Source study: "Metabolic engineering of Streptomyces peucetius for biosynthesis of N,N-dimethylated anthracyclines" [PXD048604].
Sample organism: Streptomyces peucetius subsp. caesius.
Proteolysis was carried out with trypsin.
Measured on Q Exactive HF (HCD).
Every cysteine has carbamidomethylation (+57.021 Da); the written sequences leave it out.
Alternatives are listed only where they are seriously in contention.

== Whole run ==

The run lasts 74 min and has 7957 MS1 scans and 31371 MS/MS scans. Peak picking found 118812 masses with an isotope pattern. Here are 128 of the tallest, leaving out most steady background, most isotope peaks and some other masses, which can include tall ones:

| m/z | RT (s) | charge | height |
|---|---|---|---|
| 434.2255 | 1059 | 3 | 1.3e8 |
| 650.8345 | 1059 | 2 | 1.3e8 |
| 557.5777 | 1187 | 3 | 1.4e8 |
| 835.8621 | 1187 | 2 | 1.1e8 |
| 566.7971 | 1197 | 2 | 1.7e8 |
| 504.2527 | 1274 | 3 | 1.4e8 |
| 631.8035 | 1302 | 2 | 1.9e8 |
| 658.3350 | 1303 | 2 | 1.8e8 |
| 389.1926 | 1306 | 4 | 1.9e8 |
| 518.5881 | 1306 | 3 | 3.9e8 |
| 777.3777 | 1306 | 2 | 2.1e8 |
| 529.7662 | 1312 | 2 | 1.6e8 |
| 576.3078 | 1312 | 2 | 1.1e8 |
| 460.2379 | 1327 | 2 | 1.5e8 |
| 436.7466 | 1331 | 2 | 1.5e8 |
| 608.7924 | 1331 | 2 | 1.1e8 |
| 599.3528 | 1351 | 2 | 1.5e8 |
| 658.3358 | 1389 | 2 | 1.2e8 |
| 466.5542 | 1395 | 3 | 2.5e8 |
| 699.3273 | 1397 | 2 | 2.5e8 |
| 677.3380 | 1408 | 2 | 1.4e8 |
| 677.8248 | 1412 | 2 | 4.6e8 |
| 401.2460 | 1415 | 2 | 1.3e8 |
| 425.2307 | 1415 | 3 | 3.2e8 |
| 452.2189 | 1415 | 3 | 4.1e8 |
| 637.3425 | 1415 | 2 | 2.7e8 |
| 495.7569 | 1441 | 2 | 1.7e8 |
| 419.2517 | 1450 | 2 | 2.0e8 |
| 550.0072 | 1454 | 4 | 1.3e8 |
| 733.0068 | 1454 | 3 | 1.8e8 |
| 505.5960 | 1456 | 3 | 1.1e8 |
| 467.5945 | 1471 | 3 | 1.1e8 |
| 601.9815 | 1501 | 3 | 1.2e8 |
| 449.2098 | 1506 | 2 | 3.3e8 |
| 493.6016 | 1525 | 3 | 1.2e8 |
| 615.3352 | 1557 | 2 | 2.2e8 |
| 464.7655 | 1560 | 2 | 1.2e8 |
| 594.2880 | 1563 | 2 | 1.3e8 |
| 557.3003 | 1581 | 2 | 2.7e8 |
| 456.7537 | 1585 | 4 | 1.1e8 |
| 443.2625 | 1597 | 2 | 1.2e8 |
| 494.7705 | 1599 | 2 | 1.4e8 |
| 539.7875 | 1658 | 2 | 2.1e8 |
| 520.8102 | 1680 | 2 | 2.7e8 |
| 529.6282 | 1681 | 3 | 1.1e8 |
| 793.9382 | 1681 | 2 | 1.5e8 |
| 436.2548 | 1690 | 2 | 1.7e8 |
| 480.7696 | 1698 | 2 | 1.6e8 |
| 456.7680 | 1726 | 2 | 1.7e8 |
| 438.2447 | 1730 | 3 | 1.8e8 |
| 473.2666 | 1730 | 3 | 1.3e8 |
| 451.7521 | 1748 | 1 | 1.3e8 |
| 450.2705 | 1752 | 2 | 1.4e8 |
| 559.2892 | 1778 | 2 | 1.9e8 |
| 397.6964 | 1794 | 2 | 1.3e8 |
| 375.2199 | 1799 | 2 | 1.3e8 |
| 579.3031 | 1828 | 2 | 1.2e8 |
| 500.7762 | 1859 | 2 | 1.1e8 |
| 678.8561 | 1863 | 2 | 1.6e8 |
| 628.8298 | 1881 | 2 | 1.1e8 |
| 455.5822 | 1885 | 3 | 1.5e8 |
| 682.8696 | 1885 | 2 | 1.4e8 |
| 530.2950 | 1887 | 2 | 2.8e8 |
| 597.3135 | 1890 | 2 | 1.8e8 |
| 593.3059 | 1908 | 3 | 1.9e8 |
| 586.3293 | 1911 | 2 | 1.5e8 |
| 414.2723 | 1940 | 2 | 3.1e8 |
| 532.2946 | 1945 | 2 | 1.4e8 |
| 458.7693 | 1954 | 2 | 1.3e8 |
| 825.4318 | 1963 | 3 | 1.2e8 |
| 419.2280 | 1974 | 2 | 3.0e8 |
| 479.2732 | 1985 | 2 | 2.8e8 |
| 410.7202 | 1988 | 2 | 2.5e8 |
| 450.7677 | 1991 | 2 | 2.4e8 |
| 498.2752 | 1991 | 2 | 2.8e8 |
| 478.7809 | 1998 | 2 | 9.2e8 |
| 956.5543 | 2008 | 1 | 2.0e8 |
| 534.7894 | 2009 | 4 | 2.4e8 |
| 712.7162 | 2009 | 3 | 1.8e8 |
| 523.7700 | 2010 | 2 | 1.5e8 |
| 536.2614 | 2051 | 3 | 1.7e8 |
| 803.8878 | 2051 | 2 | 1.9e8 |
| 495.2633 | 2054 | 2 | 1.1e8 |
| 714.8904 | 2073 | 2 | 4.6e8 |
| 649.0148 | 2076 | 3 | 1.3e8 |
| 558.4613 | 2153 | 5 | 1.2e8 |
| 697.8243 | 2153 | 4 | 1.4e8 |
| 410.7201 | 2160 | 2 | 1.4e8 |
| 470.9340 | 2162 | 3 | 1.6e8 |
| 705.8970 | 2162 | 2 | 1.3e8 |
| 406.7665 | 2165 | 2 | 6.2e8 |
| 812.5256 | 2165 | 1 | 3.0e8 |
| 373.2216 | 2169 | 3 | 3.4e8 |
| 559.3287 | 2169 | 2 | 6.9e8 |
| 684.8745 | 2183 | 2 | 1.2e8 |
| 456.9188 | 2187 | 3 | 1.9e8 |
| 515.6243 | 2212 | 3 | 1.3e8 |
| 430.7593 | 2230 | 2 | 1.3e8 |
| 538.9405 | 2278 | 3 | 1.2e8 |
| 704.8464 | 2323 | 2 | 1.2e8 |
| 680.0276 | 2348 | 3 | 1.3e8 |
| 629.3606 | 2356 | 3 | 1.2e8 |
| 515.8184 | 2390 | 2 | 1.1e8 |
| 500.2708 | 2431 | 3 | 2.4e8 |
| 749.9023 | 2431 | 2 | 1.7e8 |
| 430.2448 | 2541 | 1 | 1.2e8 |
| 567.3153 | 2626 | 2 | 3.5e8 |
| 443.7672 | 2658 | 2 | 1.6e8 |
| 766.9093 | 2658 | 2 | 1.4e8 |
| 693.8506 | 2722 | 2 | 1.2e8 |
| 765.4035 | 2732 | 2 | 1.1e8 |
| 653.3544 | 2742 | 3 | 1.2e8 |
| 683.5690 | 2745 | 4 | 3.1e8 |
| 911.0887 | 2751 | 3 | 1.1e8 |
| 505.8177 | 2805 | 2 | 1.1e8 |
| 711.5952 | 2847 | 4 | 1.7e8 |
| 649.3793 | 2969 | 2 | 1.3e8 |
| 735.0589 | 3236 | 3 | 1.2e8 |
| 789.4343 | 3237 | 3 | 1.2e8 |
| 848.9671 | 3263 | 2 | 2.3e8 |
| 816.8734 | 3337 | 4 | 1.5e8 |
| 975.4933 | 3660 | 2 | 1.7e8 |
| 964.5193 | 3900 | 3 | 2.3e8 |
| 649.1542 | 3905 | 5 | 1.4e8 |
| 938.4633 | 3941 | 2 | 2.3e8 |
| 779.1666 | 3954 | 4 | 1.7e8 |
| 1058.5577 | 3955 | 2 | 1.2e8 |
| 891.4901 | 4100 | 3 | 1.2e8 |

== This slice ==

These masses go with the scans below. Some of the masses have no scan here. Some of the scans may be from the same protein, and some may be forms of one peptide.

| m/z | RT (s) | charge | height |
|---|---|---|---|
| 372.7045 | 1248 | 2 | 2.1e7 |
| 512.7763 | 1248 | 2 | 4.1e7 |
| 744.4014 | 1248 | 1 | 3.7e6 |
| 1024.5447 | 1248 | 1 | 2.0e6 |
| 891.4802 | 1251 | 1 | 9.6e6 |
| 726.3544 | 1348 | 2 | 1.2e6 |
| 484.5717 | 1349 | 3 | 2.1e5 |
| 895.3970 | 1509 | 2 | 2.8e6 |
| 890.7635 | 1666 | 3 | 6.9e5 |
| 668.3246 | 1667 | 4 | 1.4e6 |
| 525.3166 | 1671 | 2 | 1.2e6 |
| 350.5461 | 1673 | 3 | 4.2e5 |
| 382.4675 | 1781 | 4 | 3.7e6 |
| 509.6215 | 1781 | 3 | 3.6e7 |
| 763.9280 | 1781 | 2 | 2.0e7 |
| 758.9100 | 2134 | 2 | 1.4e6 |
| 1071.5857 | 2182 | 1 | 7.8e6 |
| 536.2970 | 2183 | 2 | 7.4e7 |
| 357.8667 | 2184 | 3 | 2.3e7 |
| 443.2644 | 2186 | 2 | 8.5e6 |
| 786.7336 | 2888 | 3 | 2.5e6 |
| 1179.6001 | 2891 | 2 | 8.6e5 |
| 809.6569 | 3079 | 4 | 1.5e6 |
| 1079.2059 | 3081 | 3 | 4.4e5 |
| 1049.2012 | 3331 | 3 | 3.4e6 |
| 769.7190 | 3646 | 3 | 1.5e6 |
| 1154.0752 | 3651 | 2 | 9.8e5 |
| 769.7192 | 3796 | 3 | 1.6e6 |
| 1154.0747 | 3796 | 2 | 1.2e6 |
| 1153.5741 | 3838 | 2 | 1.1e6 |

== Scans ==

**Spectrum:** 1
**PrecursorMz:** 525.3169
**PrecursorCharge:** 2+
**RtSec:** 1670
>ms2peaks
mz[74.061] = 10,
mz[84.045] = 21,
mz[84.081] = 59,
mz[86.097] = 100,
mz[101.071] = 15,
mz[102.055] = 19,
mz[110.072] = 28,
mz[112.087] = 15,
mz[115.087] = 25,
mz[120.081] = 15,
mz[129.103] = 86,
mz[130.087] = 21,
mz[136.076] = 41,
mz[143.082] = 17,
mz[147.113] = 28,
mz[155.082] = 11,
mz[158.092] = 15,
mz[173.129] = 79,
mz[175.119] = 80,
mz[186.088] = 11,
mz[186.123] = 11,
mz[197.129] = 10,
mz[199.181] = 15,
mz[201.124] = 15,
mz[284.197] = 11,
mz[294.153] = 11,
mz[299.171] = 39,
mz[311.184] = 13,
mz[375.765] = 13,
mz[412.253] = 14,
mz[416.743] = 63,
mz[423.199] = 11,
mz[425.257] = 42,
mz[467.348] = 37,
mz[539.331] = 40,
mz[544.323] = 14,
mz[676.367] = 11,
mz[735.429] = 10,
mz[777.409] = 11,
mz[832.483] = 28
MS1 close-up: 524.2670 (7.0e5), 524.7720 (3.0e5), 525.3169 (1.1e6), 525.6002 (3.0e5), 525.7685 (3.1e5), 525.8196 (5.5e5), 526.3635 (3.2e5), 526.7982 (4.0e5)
Peaks accounted for:
mz,ion
175.119,y1
539.331,y5
425.257,y8++
201.124,b2
158.092,y1-NH3
735.429,y7-NH3
832.483,y8-NH3
416.743,y8-NH3++
173.129,a2
155.082,int PG
311.184,int PGR
86.097,imm. L/I
112.087,imm. R-NH3
Proposed sequence: SLPGRPPGIR
Match confidence: 0.90
From: LexA repressor (lexA, A0ABY6IGQ7)

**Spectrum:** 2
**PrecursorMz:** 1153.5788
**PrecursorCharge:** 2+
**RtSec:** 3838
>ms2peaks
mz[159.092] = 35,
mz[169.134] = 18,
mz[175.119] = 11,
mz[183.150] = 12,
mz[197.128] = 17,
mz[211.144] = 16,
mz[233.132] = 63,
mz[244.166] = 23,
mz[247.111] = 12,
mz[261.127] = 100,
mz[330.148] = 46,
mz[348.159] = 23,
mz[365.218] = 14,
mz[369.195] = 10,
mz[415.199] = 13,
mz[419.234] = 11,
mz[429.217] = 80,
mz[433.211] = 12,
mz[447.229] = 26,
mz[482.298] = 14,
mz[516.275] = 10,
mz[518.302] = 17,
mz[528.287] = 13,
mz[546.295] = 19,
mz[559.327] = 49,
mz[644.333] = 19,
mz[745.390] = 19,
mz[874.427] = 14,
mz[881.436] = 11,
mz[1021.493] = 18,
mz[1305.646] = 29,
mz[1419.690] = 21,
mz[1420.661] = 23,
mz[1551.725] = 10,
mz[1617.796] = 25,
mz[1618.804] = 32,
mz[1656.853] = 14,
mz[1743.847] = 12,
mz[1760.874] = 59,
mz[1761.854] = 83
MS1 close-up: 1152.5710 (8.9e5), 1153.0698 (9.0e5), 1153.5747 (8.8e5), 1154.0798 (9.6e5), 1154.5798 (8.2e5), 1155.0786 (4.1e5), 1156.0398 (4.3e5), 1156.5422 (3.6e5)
Peaks accounted for:
mz,ion
244.166,y2
516.275,y6
644.333,y8
745.390,y9
874.427,y10
1021.493,y11
1305.646,y15
1419.690,y16
1760.874,y19
261.127,b2
348.159,b3
447.229,b4
546.295,b5
1743.847,y19-NH3
197.128,b2-CH4SO
330.148,b3-H2O
429.217,b4-H2O
482.298,b5-CH4SO
528.287,b5-H2O
233.132,a2
419.234,a4
518.302,a5
183.150,int PL-CO
211.144,int PL
Proposed sequence: M[Oxidation]LSVVPLMNGGGLFETGAGGSAPK
Match confidence: 0.99
From: Isocitrate dehydrogenase [NADP] (OGH68_02870, A0ABY6I0M4)

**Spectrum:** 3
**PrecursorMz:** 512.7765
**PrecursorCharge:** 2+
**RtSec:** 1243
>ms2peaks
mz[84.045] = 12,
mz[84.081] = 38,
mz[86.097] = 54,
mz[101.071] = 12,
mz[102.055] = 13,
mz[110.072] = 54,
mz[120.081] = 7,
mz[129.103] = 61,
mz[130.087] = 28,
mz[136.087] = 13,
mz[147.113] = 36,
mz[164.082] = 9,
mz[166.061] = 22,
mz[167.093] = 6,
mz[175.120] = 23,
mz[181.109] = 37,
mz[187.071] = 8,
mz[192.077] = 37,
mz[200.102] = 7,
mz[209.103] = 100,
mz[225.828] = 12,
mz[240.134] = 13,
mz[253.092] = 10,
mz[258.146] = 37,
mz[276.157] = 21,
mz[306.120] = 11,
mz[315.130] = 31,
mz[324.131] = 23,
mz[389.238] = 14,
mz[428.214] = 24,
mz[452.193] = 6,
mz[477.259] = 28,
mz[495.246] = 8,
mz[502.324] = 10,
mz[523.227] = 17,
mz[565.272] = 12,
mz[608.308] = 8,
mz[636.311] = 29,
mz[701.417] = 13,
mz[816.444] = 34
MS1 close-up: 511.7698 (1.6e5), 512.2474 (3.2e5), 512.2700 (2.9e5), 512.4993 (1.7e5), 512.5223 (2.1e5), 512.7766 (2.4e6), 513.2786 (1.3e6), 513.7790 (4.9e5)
Peaks accounted for:
mz,ion
147.113,y1
276.157,y2
389.238,y3
502.324,y4
701.417,y6
816.444,y7
477.259,y8++
209.103,b2
324.131,b3
523.227,b5
636.311,b6
129.103,y1-H2O
130.087,y1-NH3
258.146,y2-H2O
306.120,b3-H2O
181.109,a2
187.071,int DA
200.102,int AQ
253.092,int HD
315.130,int DAQ
428.214,int DAQL
452.193,int HDAQ
84.045,imm. E-H2O
84.081,imm. K-NH3
86.097,imm. L/I
101.071,imm. Q
102.055,imm. E
110.072,imm. H
Proposed sequence: AHDAQLIEK
Match confidence: 0.99
From: Isocitrate dehydrogenase [NADP] (OGH68_02870, A0ABY6I0M4)

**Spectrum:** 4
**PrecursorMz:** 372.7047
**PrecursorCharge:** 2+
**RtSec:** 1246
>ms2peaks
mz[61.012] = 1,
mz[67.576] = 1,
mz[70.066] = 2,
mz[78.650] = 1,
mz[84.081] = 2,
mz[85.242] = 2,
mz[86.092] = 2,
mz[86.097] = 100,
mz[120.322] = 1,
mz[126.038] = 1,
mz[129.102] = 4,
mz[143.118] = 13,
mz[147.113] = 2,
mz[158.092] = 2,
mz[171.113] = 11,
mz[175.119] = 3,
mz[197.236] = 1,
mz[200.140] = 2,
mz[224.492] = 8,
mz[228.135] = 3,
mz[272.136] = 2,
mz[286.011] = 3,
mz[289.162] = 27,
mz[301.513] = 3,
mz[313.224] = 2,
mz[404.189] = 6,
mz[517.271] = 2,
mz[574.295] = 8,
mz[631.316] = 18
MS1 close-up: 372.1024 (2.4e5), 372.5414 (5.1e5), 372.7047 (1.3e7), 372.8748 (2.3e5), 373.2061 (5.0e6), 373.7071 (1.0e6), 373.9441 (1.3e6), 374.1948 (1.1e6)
Peaks accounted for:
mz,ion
175.119,y1
289.162,y2
404.189,y3
517.271,y4
574.295,y5
631.316,y6
171.113,b2
228.135,b3
158.092,y1-NH3
272.136,y2-NH3
143.118,a2
200.140,a3
86.097,imm. L/I
Proposed sequence: LGGIDNR
Match confidence: 0.99
From: Isocitrate dehydrogenase [NADP] (OGH68_02870, A0ABY6I0M4)

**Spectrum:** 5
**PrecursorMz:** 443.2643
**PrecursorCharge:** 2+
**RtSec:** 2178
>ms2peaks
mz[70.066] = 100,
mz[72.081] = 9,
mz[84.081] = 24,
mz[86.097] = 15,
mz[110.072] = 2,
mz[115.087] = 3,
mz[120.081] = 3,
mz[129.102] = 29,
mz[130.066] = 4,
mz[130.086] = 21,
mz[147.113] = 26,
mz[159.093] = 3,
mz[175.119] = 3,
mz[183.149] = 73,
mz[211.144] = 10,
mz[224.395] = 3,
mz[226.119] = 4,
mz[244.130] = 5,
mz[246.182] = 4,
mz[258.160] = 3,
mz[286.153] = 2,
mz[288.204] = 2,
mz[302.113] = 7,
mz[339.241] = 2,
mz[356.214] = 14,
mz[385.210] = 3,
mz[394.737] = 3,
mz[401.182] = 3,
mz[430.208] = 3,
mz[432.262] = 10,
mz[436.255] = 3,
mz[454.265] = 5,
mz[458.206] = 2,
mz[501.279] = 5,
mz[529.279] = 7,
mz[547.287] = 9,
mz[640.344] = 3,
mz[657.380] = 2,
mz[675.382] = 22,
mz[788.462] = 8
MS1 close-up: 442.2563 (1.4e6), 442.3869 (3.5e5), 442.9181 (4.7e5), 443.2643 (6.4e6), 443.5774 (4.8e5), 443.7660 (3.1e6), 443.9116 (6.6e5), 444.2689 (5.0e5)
Peaks accounted for:
mz,ion
147.113,y1
246.182,y2
432.262,y3
547.287,y4
675.382,y5
788.462,y6
394.737,y6++
211.144,b2
339.241,b3
454.265,b4
640.344,b5
129.102,y1-H2O
130.086,y1-NH3
529.279,y4-H2O
657.380,y5-H2O
436.255,b4-H2O
183.149,a2
244.130,int KD
258.160,int WV-CO
286.153,int WV
302.113,int DW
401.182,int DWV
430.208,int KDW
70.066,imm. P
72.081,imm. V
84.081,imm. K-NH3
86.097,imm. L/I
159.093,imm. W
Proposed sequence: PIKDWVK
Match confidence: 0.99
From: Isocitrate dehydrogenase [NADP] (OGH68_02870, A0ABY6I0M4)

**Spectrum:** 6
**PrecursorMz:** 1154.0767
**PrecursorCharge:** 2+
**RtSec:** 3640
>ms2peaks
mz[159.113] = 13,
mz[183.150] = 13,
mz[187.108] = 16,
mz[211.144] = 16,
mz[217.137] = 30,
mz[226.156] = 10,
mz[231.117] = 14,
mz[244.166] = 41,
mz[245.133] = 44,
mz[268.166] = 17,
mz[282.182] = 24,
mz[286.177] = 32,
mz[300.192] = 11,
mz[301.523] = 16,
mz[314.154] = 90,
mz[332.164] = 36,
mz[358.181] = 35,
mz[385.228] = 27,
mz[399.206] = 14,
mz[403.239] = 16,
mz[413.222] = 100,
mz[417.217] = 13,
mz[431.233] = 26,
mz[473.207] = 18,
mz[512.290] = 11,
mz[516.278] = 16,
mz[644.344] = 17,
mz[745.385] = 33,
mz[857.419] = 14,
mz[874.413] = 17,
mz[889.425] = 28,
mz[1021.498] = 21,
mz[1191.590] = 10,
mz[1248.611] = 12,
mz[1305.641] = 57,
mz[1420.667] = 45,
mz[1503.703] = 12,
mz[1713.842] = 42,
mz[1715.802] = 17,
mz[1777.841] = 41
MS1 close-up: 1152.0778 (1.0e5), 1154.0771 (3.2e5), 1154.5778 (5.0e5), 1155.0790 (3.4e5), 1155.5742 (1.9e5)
Relative to scan 2, the neutral mass is about 1.00 Da heavier. Shared peaks include scan 2's y2, y6, y8, y9, y11 and y15. Moved by the same mass: scan 2's y16 to 1420.667.
Peaks accounted for:
mz,ion
244.166,y2
516.278,y6
644.344,y8
745.385,y9
1021.498,y11
1191.590,y13
1248.611,y14
1305.641,y15
1420.667,y16
1777.841,y19
889.425,y19++
245.133,b2
332.164,b3
431.233,b4
226.156,y2-H2O
1503.703,y17-CH4SO
1713.842,y19-CH4SO
314.154,b3-H2O
413.222,b4-H2O
512.290,b5-H2O
217.137,a2
403.239,a4
159.113,int SV-CO
183.150,int PL-CO
187.108,int SV
211.144,int PL
268.166,int SVV-H2O
282.182,int LSV-H2O
286.177,int SVV
300.192,int LSV
358.181,int PLM[Oxidation]
473.207,int PLM[Oxidation]N[Deamidated]
Proposed sequence: MLSVVPLM[Oxidation]N[Deamidated]GGGLFETGAGGSAPK
Match confidence: 0.90
From: Isocitrate dehydrogenase [NADP] (OGH68_02870, A0ABY6I0M4)

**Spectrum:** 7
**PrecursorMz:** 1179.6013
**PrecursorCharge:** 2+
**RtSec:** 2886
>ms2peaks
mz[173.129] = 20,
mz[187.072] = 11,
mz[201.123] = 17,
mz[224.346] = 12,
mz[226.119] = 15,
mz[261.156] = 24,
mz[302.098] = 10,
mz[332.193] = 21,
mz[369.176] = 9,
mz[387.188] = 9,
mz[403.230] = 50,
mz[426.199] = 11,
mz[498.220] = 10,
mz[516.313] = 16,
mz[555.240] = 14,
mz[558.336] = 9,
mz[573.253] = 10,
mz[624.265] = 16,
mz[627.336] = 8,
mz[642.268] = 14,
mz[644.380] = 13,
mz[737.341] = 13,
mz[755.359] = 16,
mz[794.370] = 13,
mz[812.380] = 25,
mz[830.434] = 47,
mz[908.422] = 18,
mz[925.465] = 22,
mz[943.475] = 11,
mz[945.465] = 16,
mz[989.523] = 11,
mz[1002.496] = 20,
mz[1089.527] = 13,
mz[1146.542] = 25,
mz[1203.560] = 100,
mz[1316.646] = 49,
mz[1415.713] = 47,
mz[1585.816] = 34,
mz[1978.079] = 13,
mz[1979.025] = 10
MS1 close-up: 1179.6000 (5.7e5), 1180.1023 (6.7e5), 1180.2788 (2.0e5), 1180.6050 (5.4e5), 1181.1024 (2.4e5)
Peaks accounted for:
mz,ion
261.156,y2
332.193,y3
403.230,y4
516.313,y5
830.434,y8
945.465,y9
1089.527,y11
1146.542,y12
1203.560,y13
1316.646,y14
1415.713,y15
1585.816,y17
201.123,b2
387.188,b4
573.253,b6
943.475,b10
369.176,b4-H2O
498.220,b5-H2O
555.240,b6-H2O
642.268,b7-H2O
755.359,b8-H2O
812.380,b9-H2O
925.465,b10-H2O
173.129,a2
187.072,int AD
302.098,int DEG
Proposed sequence: TVADEGSLGIVIGGSGN[Deamidated]GEQIAANK
Match confidence: 0.99

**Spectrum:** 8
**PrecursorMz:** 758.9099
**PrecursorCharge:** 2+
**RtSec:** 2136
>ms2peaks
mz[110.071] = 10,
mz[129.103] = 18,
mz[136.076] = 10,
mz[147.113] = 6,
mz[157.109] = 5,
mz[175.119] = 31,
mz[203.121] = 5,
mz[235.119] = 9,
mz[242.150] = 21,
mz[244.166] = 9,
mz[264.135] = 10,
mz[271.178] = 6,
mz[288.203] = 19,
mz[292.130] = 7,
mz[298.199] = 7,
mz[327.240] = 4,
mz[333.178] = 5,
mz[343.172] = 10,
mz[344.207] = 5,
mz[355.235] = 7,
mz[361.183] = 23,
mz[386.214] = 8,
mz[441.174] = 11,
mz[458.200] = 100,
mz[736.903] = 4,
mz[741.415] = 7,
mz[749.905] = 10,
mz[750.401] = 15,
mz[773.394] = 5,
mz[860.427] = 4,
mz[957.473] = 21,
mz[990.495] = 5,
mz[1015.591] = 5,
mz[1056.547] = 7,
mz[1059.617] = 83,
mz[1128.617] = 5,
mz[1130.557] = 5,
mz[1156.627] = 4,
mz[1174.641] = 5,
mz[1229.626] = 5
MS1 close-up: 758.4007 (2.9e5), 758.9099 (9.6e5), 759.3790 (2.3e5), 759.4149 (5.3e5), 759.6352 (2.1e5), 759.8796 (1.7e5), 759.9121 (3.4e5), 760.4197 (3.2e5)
Peaks accounted for:
mz,ion
175.119,y1
288.203,y2
1059.617,y10
1174.641,y11
343.172,b3
458.200,b4
1130.557,b11
1229.626,b12
157.109,y1-H2O
271.178,y2-NH3
1156.627,y11-H2O
441.174,b4-NH3
749.905,prec-H2O++
750.401,prec-NH3++
Proposed sequence: RGEDTISVTGNVLR
Match confidence: 0.90
From: Isocitrate dehydrogenase [NADP] (OGH68_02870, A0ABY6I0M4)

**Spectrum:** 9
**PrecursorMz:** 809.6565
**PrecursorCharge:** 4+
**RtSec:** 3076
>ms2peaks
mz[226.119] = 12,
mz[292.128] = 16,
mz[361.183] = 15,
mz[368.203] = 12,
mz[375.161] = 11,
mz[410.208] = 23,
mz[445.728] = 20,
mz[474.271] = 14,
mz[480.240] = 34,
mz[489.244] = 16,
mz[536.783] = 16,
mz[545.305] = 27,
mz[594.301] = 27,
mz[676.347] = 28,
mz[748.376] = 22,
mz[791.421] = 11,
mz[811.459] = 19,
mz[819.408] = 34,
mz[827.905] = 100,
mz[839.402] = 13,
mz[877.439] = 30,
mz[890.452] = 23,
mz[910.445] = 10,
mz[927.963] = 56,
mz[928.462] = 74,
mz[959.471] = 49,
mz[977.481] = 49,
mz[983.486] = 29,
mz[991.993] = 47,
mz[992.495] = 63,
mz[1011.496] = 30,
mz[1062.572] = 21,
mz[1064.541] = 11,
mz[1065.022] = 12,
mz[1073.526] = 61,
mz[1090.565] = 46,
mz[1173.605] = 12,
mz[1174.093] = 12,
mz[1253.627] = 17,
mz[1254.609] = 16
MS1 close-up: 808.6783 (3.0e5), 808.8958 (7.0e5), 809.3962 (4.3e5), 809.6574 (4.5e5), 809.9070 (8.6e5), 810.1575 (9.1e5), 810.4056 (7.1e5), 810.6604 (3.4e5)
Peaks accounted for:
mz,ion
361.183,y3
474.271,y4
545.305,y5
676.347,y6
839.402,y7
910.445,y8
1011.496,y9
827.905,y14++
877.439,y15++
927.963,y16++
991.993,y17++
1073.526,y18++
368.203,b3
594.301,b5
748.376,b7
819.408,b8
410.208,b8++
890.452,b9
445.728,b9++
977.481,b10
489.244,b10++
1090.565,b11
1253.627,b12
983.486,y17-NH3++
959.471,b10-H2O
480.240,b10-H2O++
536.783,b11-H2O++
791.421,a8
1062.572,a11
226.119,int PGA
292.128,int YQ
928.462,y16++ M+1
992.495,y17++ M+1
Proposed sequence: NPRPEPGAASLYQTVPFRQDTAYMAIGER
Match confidence: 0.99

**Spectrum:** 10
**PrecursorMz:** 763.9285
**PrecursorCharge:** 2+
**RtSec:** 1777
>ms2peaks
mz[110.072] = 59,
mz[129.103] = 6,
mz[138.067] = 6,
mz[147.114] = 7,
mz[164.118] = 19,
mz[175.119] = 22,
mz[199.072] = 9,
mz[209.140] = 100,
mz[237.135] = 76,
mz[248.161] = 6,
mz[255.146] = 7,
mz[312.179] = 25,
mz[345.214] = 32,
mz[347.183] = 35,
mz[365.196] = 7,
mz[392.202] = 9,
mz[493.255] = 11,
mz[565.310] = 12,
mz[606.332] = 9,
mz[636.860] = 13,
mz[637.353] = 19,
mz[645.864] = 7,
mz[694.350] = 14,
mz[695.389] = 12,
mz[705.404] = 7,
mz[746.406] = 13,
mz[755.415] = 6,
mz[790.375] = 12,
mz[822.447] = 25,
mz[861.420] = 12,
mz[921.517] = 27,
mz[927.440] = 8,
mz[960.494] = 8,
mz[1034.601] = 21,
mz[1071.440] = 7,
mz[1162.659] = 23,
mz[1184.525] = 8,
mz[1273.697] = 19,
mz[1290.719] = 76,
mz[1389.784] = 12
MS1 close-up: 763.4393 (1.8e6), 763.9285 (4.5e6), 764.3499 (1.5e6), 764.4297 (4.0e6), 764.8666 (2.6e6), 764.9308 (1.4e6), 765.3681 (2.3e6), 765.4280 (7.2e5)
Peaks accounted for:
mz,ion
175.119,y1
565.310,y4
694.350,y5
822.447,y6
921.517,y7
1034.601,y8
1162.659,y9
1290.719,y10
645.864,y10++
1389.784,y11
237.135,b2
365.196,b3
493.255,b4
606.332,b5
705.404,b6
1273.697,y10-NH3
636.860,y10-H2O++
637.353,y10-NH3++
347.183,b3-H2O
209.140,a2
755.415,prec-NH3++
110.072,imm. H
Proposed sequence: HVQQLVKENYLR
Match confidence: 0.99
From: Isocitrate dehydrogenase [NADP] (OGH68_02870, A0ABY6I0M4)

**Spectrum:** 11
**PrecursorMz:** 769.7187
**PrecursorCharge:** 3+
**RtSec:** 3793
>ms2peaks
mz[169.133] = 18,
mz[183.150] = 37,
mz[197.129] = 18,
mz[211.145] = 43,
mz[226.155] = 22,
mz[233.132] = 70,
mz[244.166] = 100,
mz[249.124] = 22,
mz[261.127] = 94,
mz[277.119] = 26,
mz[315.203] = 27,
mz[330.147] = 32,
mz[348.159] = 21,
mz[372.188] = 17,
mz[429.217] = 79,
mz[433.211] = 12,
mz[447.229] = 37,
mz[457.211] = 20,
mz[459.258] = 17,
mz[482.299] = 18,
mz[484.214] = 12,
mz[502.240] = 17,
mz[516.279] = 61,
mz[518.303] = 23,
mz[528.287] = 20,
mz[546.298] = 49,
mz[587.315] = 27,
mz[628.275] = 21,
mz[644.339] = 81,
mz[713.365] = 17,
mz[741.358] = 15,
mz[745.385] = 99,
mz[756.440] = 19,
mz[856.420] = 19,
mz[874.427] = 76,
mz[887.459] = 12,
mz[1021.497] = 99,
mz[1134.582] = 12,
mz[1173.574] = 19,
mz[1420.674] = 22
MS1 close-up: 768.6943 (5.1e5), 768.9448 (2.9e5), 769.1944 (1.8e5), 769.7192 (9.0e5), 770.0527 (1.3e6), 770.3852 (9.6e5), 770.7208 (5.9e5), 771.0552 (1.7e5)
The same neutral mass as scan 6, at another charge, but 3 min later. A modification may sit on another residue here, which would move the fragments between the two sites. Shared peaks include that scan's y2, y6, y8, y9, y11 and y16.
Peaks accounted for:
mz,ion
244.166,y2
315.203,y3
459.258,y5
516.279,y6
587.315,y7
644.339,y8
745.385,y9
874.427,y10
1021.497,y11
1134.582,y12
1420.674,y16
261.127,b2
348.159,b3
447.229,b4
546.298,b5
756.440,b7
1173.574,b12
226.155,y2-H2O
856.420,y10-H2O
197.129,b2-CH4SO
330.147,b3-H2O
429.217,b4-H2O
482.299,b5-CH4SO
528.287,b5-H2O
233.132,a2
518.303,a5
183.150,int PL-CO
211.145,int PL
249.124,int FE-CO
277.119,int FE
457.211,int PLMN[Deamidated]
Proposed sequence: M[Oxidation]LSVVPLMN[Deamidated]GGGLFETGAGGSAPK
Match confidence: 0.95
From: Isocitrate dehydrogenase [NADP] (OGH68_02870, A0ABY6I0M4)

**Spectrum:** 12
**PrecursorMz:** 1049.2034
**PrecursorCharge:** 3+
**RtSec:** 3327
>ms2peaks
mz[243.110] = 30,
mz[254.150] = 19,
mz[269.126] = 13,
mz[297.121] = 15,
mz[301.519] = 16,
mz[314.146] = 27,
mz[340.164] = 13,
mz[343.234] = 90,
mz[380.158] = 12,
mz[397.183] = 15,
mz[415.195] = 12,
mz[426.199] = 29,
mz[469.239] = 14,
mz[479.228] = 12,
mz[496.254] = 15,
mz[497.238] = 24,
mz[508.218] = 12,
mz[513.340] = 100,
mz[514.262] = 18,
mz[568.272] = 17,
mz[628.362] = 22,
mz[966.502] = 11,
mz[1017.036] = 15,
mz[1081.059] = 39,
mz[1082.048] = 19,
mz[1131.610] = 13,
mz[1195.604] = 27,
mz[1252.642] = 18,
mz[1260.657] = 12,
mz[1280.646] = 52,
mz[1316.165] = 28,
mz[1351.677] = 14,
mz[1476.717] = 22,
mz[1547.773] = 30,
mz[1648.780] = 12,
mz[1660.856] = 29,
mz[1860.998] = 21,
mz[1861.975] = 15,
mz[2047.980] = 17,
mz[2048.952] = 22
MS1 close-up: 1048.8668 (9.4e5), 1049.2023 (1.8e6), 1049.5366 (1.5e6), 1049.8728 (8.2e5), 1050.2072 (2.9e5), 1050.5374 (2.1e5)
Peaks accounted for:
mz,ion
343.234,y3
513.340,y5
628.362,y6
1131.610,y10
1260.657,y11
1476.717,y13
1547.773,y14
1660.856,y15
1860.998,y17
966.502,y18++
1017.036,y19++
1081.059,y21++
1195.604,y23++
1280.646,y25++
1316.165,y26++
1351.677,y27++
514.262,b6
254.150,b3-H2O
426.199,b5-NH3
496.254,b6-H2O
497.238,b6-NH3
568.272,b7-NH3
243.110,int AGN
314.146,int AGNA
Proposed sequence: VTAGNAAGLNDGATASIIASEEFAREN[Deamidated]GLPVK via the M+1 peak
Match confidence: 0.90

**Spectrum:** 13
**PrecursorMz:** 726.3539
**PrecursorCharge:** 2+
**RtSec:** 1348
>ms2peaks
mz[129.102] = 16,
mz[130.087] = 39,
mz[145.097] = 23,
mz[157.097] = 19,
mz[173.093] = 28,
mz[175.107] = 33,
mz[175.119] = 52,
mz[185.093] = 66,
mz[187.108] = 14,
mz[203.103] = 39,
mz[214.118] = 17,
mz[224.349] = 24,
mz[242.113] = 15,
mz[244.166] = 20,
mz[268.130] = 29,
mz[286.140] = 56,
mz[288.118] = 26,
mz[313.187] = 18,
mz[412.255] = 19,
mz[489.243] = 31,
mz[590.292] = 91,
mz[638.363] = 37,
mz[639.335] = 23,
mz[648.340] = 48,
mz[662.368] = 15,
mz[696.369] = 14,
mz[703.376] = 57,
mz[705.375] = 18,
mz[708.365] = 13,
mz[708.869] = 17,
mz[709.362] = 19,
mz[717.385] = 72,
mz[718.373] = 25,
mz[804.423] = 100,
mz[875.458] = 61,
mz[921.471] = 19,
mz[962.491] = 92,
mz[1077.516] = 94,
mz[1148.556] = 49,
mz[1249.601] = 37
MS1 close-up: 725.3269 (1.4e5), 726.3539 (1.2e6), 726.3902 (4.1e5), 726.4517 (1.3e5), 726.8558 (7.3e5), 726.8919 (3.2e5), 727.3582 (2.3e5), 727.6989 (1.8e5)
Peaks accounted for:
mz,ion
175.119,y1
489.243,y4
590.292,y5
703.376,y6
804.423,y7
875.458,y8
962.491,y9
1077.516,y10
1148.556,y11
1249.601,y12
203.103,b2
185.093,b2-H2O
286.140,b3-H2O
175.107,a2
145.097,int TA-CO
173.093,int TA
288.118,int TAD
Proposed sequence: TTTADSATITAQDR
Match confidence: 0.99
From: LexA repressor (lexA, A0ABY6IGQ7)

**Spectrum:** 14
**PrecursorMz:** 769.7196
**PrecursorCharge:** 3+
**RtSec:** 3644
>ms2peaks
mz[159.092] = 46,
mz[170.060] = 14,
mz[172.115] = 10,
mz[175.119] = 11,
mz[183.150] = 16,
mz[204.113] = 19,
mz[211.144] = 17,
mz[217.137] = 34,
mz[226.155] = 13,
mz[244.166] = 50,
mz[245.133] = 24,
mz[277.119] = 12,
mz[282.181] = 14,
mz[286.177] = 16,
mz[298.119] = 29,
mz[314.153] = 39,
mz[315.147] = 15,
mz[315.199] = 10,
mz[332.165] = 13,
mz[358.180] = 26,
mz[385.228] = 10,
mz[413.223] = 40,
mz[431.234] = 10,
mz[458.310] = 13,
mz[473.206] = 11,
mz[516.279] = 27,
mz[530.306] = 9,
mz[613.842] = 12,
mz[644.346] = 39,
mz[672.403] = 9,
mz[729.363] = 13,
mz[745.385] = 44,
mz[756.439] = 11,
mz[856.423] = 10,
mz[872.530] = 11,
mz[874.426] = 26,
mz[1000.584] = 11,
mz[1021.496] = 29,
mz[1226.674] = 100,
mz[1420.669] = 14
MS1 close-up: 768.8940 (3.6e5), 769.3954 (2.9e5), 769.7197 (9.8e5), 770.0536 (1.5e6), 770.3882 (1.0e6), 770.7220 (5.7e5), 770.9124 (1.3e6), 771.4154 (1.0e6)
The same neutral mass as scan 6, at another charge and at about the same time. Shared peaks include that scan's b3, b4, y2, y6, y8, y9, y11 and y16.
Peaks accounted for:
mz,ion
244.166,y2
315.199,y3
516.279,y6
644.346,y8
745.385,y9
874.426,y10
1021.496,y11
1420.669,y16
245.133,b2
332.165,b3
431.234,b4
530.306,b5
226.155,y2-H2O
856.423,y10-H2O
314.153,b3-H2O
413.223,b4-H2O
217.137,a2
183.150,int PL-CO
211.144,int PL
277.119,int FE
286.177,int SVV
358.180,int PLM[Oxidation]
473.206,int PLM[Oxidation]N[Deamidated]
Proposed sequence: MLSVVPLM[Oxidation]N[Deamidated]GGGLFETGAGGSAPK
Match confidence: 0.90
From: Isocitrate dehydrogenase [NADP] (OGH68_02870, A0ABY6I0M4)

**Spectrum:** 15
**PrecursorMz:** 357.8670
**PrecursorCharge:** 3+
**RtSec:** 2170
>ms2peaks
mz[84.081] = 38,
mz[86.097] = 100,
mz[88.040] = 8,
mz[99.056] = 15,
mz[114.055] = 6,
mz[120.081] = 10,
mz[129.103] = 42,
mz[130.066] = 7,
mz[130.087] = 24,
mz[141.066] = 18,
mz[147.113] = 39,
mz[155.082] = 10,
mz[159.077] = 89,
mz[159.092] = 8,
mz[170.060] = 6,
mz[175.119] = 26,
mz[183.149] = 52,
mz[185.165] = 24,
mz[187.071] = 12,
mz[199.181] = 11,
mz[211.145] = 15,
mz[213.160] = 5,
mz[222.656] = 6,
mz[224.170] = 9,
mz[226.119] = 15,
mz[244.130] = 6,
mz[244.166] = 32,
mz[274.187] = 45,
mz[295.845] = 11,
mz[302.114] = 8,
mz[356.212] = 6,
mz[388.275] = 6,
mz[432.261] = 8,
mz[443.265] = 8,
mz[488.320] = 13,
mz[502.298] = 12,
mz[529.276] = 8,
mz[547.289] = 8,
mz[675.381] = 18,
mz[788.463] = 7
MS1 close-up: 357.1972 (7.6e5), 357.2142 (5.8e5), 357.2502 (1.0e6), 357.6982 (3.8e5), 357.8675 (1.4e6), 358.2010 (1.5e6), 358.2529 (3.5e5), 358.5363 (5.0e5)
Compared with scan 5, the neutral mass is about 186.07 Da heavier. The peaks in common include scan 5's y1, y3, y4, y5 and y6.
Peaks accounted for:
mz,ion
147.113,y1
432.261,y3
547.289,y4
675.381,y5
788.463,y6
443.265,y7++
295.845,y7+++
187.071,b2
129.103,y1-H2O
130.087,y1-NH3
529.276,y4-H2O
88.040,a1
159.077,a2
183.149,int PI-CO
211.145,int PI
244.130,int KD
302.114,int DW
84.081,imm. K-NH3
86.097,imm. L/I
159.092,imm. W
Proposed sequence: DAPIKDWVK
Match confidence: 0.99
From: Isocitrate dehydrogenase [NADP] (OGH68_02870, A0ABY6I0M4)

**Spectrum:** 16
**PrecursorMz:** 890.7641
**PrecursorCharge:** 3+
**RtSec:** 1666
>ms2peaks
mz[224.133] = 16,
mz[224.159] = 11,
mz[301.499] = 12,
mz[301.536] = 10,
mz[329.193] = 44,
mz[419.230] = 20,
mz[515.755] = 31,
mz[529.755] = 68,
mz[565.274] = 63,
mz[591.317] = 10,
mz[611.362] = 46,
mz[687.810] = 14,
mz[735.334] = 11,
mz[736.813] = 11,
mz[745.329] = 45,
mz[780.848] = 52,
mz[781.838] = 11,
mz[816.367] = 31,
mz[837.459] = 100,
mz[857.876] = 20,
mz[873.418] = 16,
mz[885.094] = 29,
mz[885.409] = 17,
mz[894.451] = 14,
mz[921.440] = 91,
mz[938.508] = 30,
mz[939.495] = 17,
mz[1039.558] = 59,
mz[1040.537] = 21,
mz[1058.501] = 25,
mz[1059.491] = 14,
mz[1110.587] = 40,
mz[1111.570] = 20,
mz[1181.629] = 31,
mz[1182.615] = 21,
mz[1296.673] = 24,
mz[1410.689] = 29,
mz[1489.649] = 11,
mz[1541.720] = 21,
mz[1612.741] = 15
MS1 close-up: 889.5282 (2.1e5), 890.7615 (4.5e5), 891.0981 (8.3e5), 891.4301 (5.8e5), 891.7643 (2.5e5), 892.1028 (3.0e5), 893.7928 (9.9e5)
Peaks accounted for:
mz,ion
329.193,y3
611.362,y6
837.459,y8
419.230,y8++
938.508,y9
1039.558,y10
1110.587,y11
1181.629,y12
591.317,y12++
1410.689,y14
735.334,b6
921.440,b8
1058.501,b9
529.755,b9++
565.274,b10++
687.810,b12++
1489.649,b13
745.329,b13++
780.848,b14++
816.367,b15++
736.813,b13-NH3++
857.876,b16-H2O++
885.094,prec-NH3+++
Proposed sequence: SQSRFESVHAMNDAATTPEGPKPGR
Match confidence: 0.99
From: LexA repressor (lexA, A0ABY6IGQ7)

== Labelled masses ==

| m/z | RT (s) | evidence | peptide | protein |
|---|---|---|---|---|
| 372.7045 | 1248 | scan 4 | LGGIDNR | Isocitrate dehydrogenase [NADP] (A0ABY6I0M4) |
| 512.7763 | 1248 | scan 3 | AHDAQLIEK | Isocitrate dehydrogenase [NADP] (A0ABY6I0M4) |
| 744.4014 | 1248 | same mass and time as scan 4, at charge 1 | LGGIDNR | Isocitrate dehydrogenase [NADP] (A0ABY6I0M4) |
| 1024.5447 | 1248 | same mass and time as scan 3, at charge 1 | AHDAQLIEK | Isocitrate dehydrogenase [NADP] (A0ABY6I0M4) |
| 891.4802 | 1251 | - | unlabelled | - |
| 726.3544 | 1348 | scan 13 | TTTADSATITAQDR | lexA |
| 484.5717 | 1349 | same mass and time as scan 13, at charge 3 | TTTADSATITAQDR | lexA |
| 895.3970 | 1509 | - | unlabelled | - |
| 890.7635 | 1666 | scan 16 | SQSRFESVHAMNDAATTPEGPKPGR | lexA |
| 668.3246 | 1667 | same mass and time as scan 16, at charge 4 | SQSRFESVHAMNDAATTPEGPKPGR | lexA |
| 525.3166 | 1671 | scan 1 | SLPGRPPGIR | lexA |
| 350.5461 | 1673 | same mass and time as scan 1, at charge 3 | SLPGRPPGIR | lexA |
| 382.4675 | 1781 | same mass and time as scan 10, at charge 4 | HVQQLVKENYLR | Isocitrate dehydrogenase [NADP] (A0ABY6I0M4) |
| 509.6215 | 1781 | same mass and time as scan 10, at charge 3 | HVQQLVKENYLR | Isocitrate dehydrogenase [NADP] (A0ABY6I0M4) |
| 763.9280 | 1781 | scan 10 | HVQQLVKENYLR | Isocitrate dehydrogenase [NADP] (A0ABY6I0M4) |
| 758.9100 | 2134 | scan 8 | RGEDTISVTGNVLR | Isocitrate dehydrogenase [NADP] (A0ABY6I0M4) |
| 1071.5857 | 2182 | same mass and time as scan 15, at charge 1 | DAPIKDWVK | Isocitrate dehydrogenase [NADP] (A0ABY6I0M4) |
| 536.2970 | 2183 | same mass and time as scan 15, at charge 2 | DAPIKDWVK | Isocitrate dehydrogenase [NADP] (A0ABY6I0M4) |
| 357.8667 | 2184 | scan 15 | DAPIKDWVK | Isocitrate dehydrogenase [NADP] (A0ABY6I0M4) |
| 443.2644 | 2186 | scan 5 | PIKDWVK | Isocitrate dehydrogenase [NADP] (A0ABY6I0M4) |
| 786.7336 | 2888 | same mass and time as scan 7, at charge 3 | TVADEGSLGIVIGGSGN[Deamidated]GEQIAANK | - |
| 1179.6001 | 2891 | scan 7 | TVADEGSLGIVIGGSGN[Deamidated]GEQIAANK | - |
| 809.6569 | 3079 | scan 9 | NPRPEPGAASLYQTVPFRQDTAYMAIGER | - |
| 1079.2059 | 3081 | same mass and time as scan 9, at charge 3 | NPRPEPGAASLYQTVPFRQDTAYMAIGER | - |
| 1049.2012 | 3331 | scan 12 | VTAGNAAGLNDGATASIIASEEFAREN[Deamidated]GLPVK via the M+1 peak | - |
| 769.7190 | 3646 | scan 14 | MLSVVPLM[Oxidation]N[Deamidated]GGGLFETGAGGSAPK | Isocitrate dehydrogenase [NADP] (A0ABY6I0M4) |
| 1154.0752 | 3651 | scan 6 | MLSVVPLM[Oxidation]N[Deamidated]GGGLFETGAGGSAPK | Isocitrate dehydrogenase [NADP] (A0ABY6I0M4) |
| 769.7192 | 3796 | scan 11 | M[Oxidation]LSVVPLMN[Deamidated]GGGLFETGAGGSAPK | Isocitrate dehydrogenase [NADP] (A0ABY6I0M4) |
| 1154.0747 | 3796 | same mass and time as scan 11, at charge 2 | M[Oxidation]LSVVPLMN[Deamidated]GGGLFETGAGGSAPK | Isocitrate dehydrogenase [NADP] (A0ABY6I0M4) |
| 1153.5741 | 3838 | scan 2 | M[Oxidation]LSVVPLMNGGGLFETGAGGSAPK | Isocitrate dehydrogenase [NADP] (A0ABY6I0M4) |

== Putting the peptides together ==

- Scans 1, 13 and 16: 3 peptides of LexA repressor (lexA, A0ABY6IGQ7). These scans cover residues 2-50 of its 261 residues.
- Scans 2, 3, 4, 5, 6, 8, 10, 11, 14 and 15: 7 peptides of Isocitrate dehydrogenase [NADP] (OGH68_02870, A0ABY6I0M4). These scans cover residues 461-469, 491-499, 532-545, 563-598 and 649-655 of its 739 residues.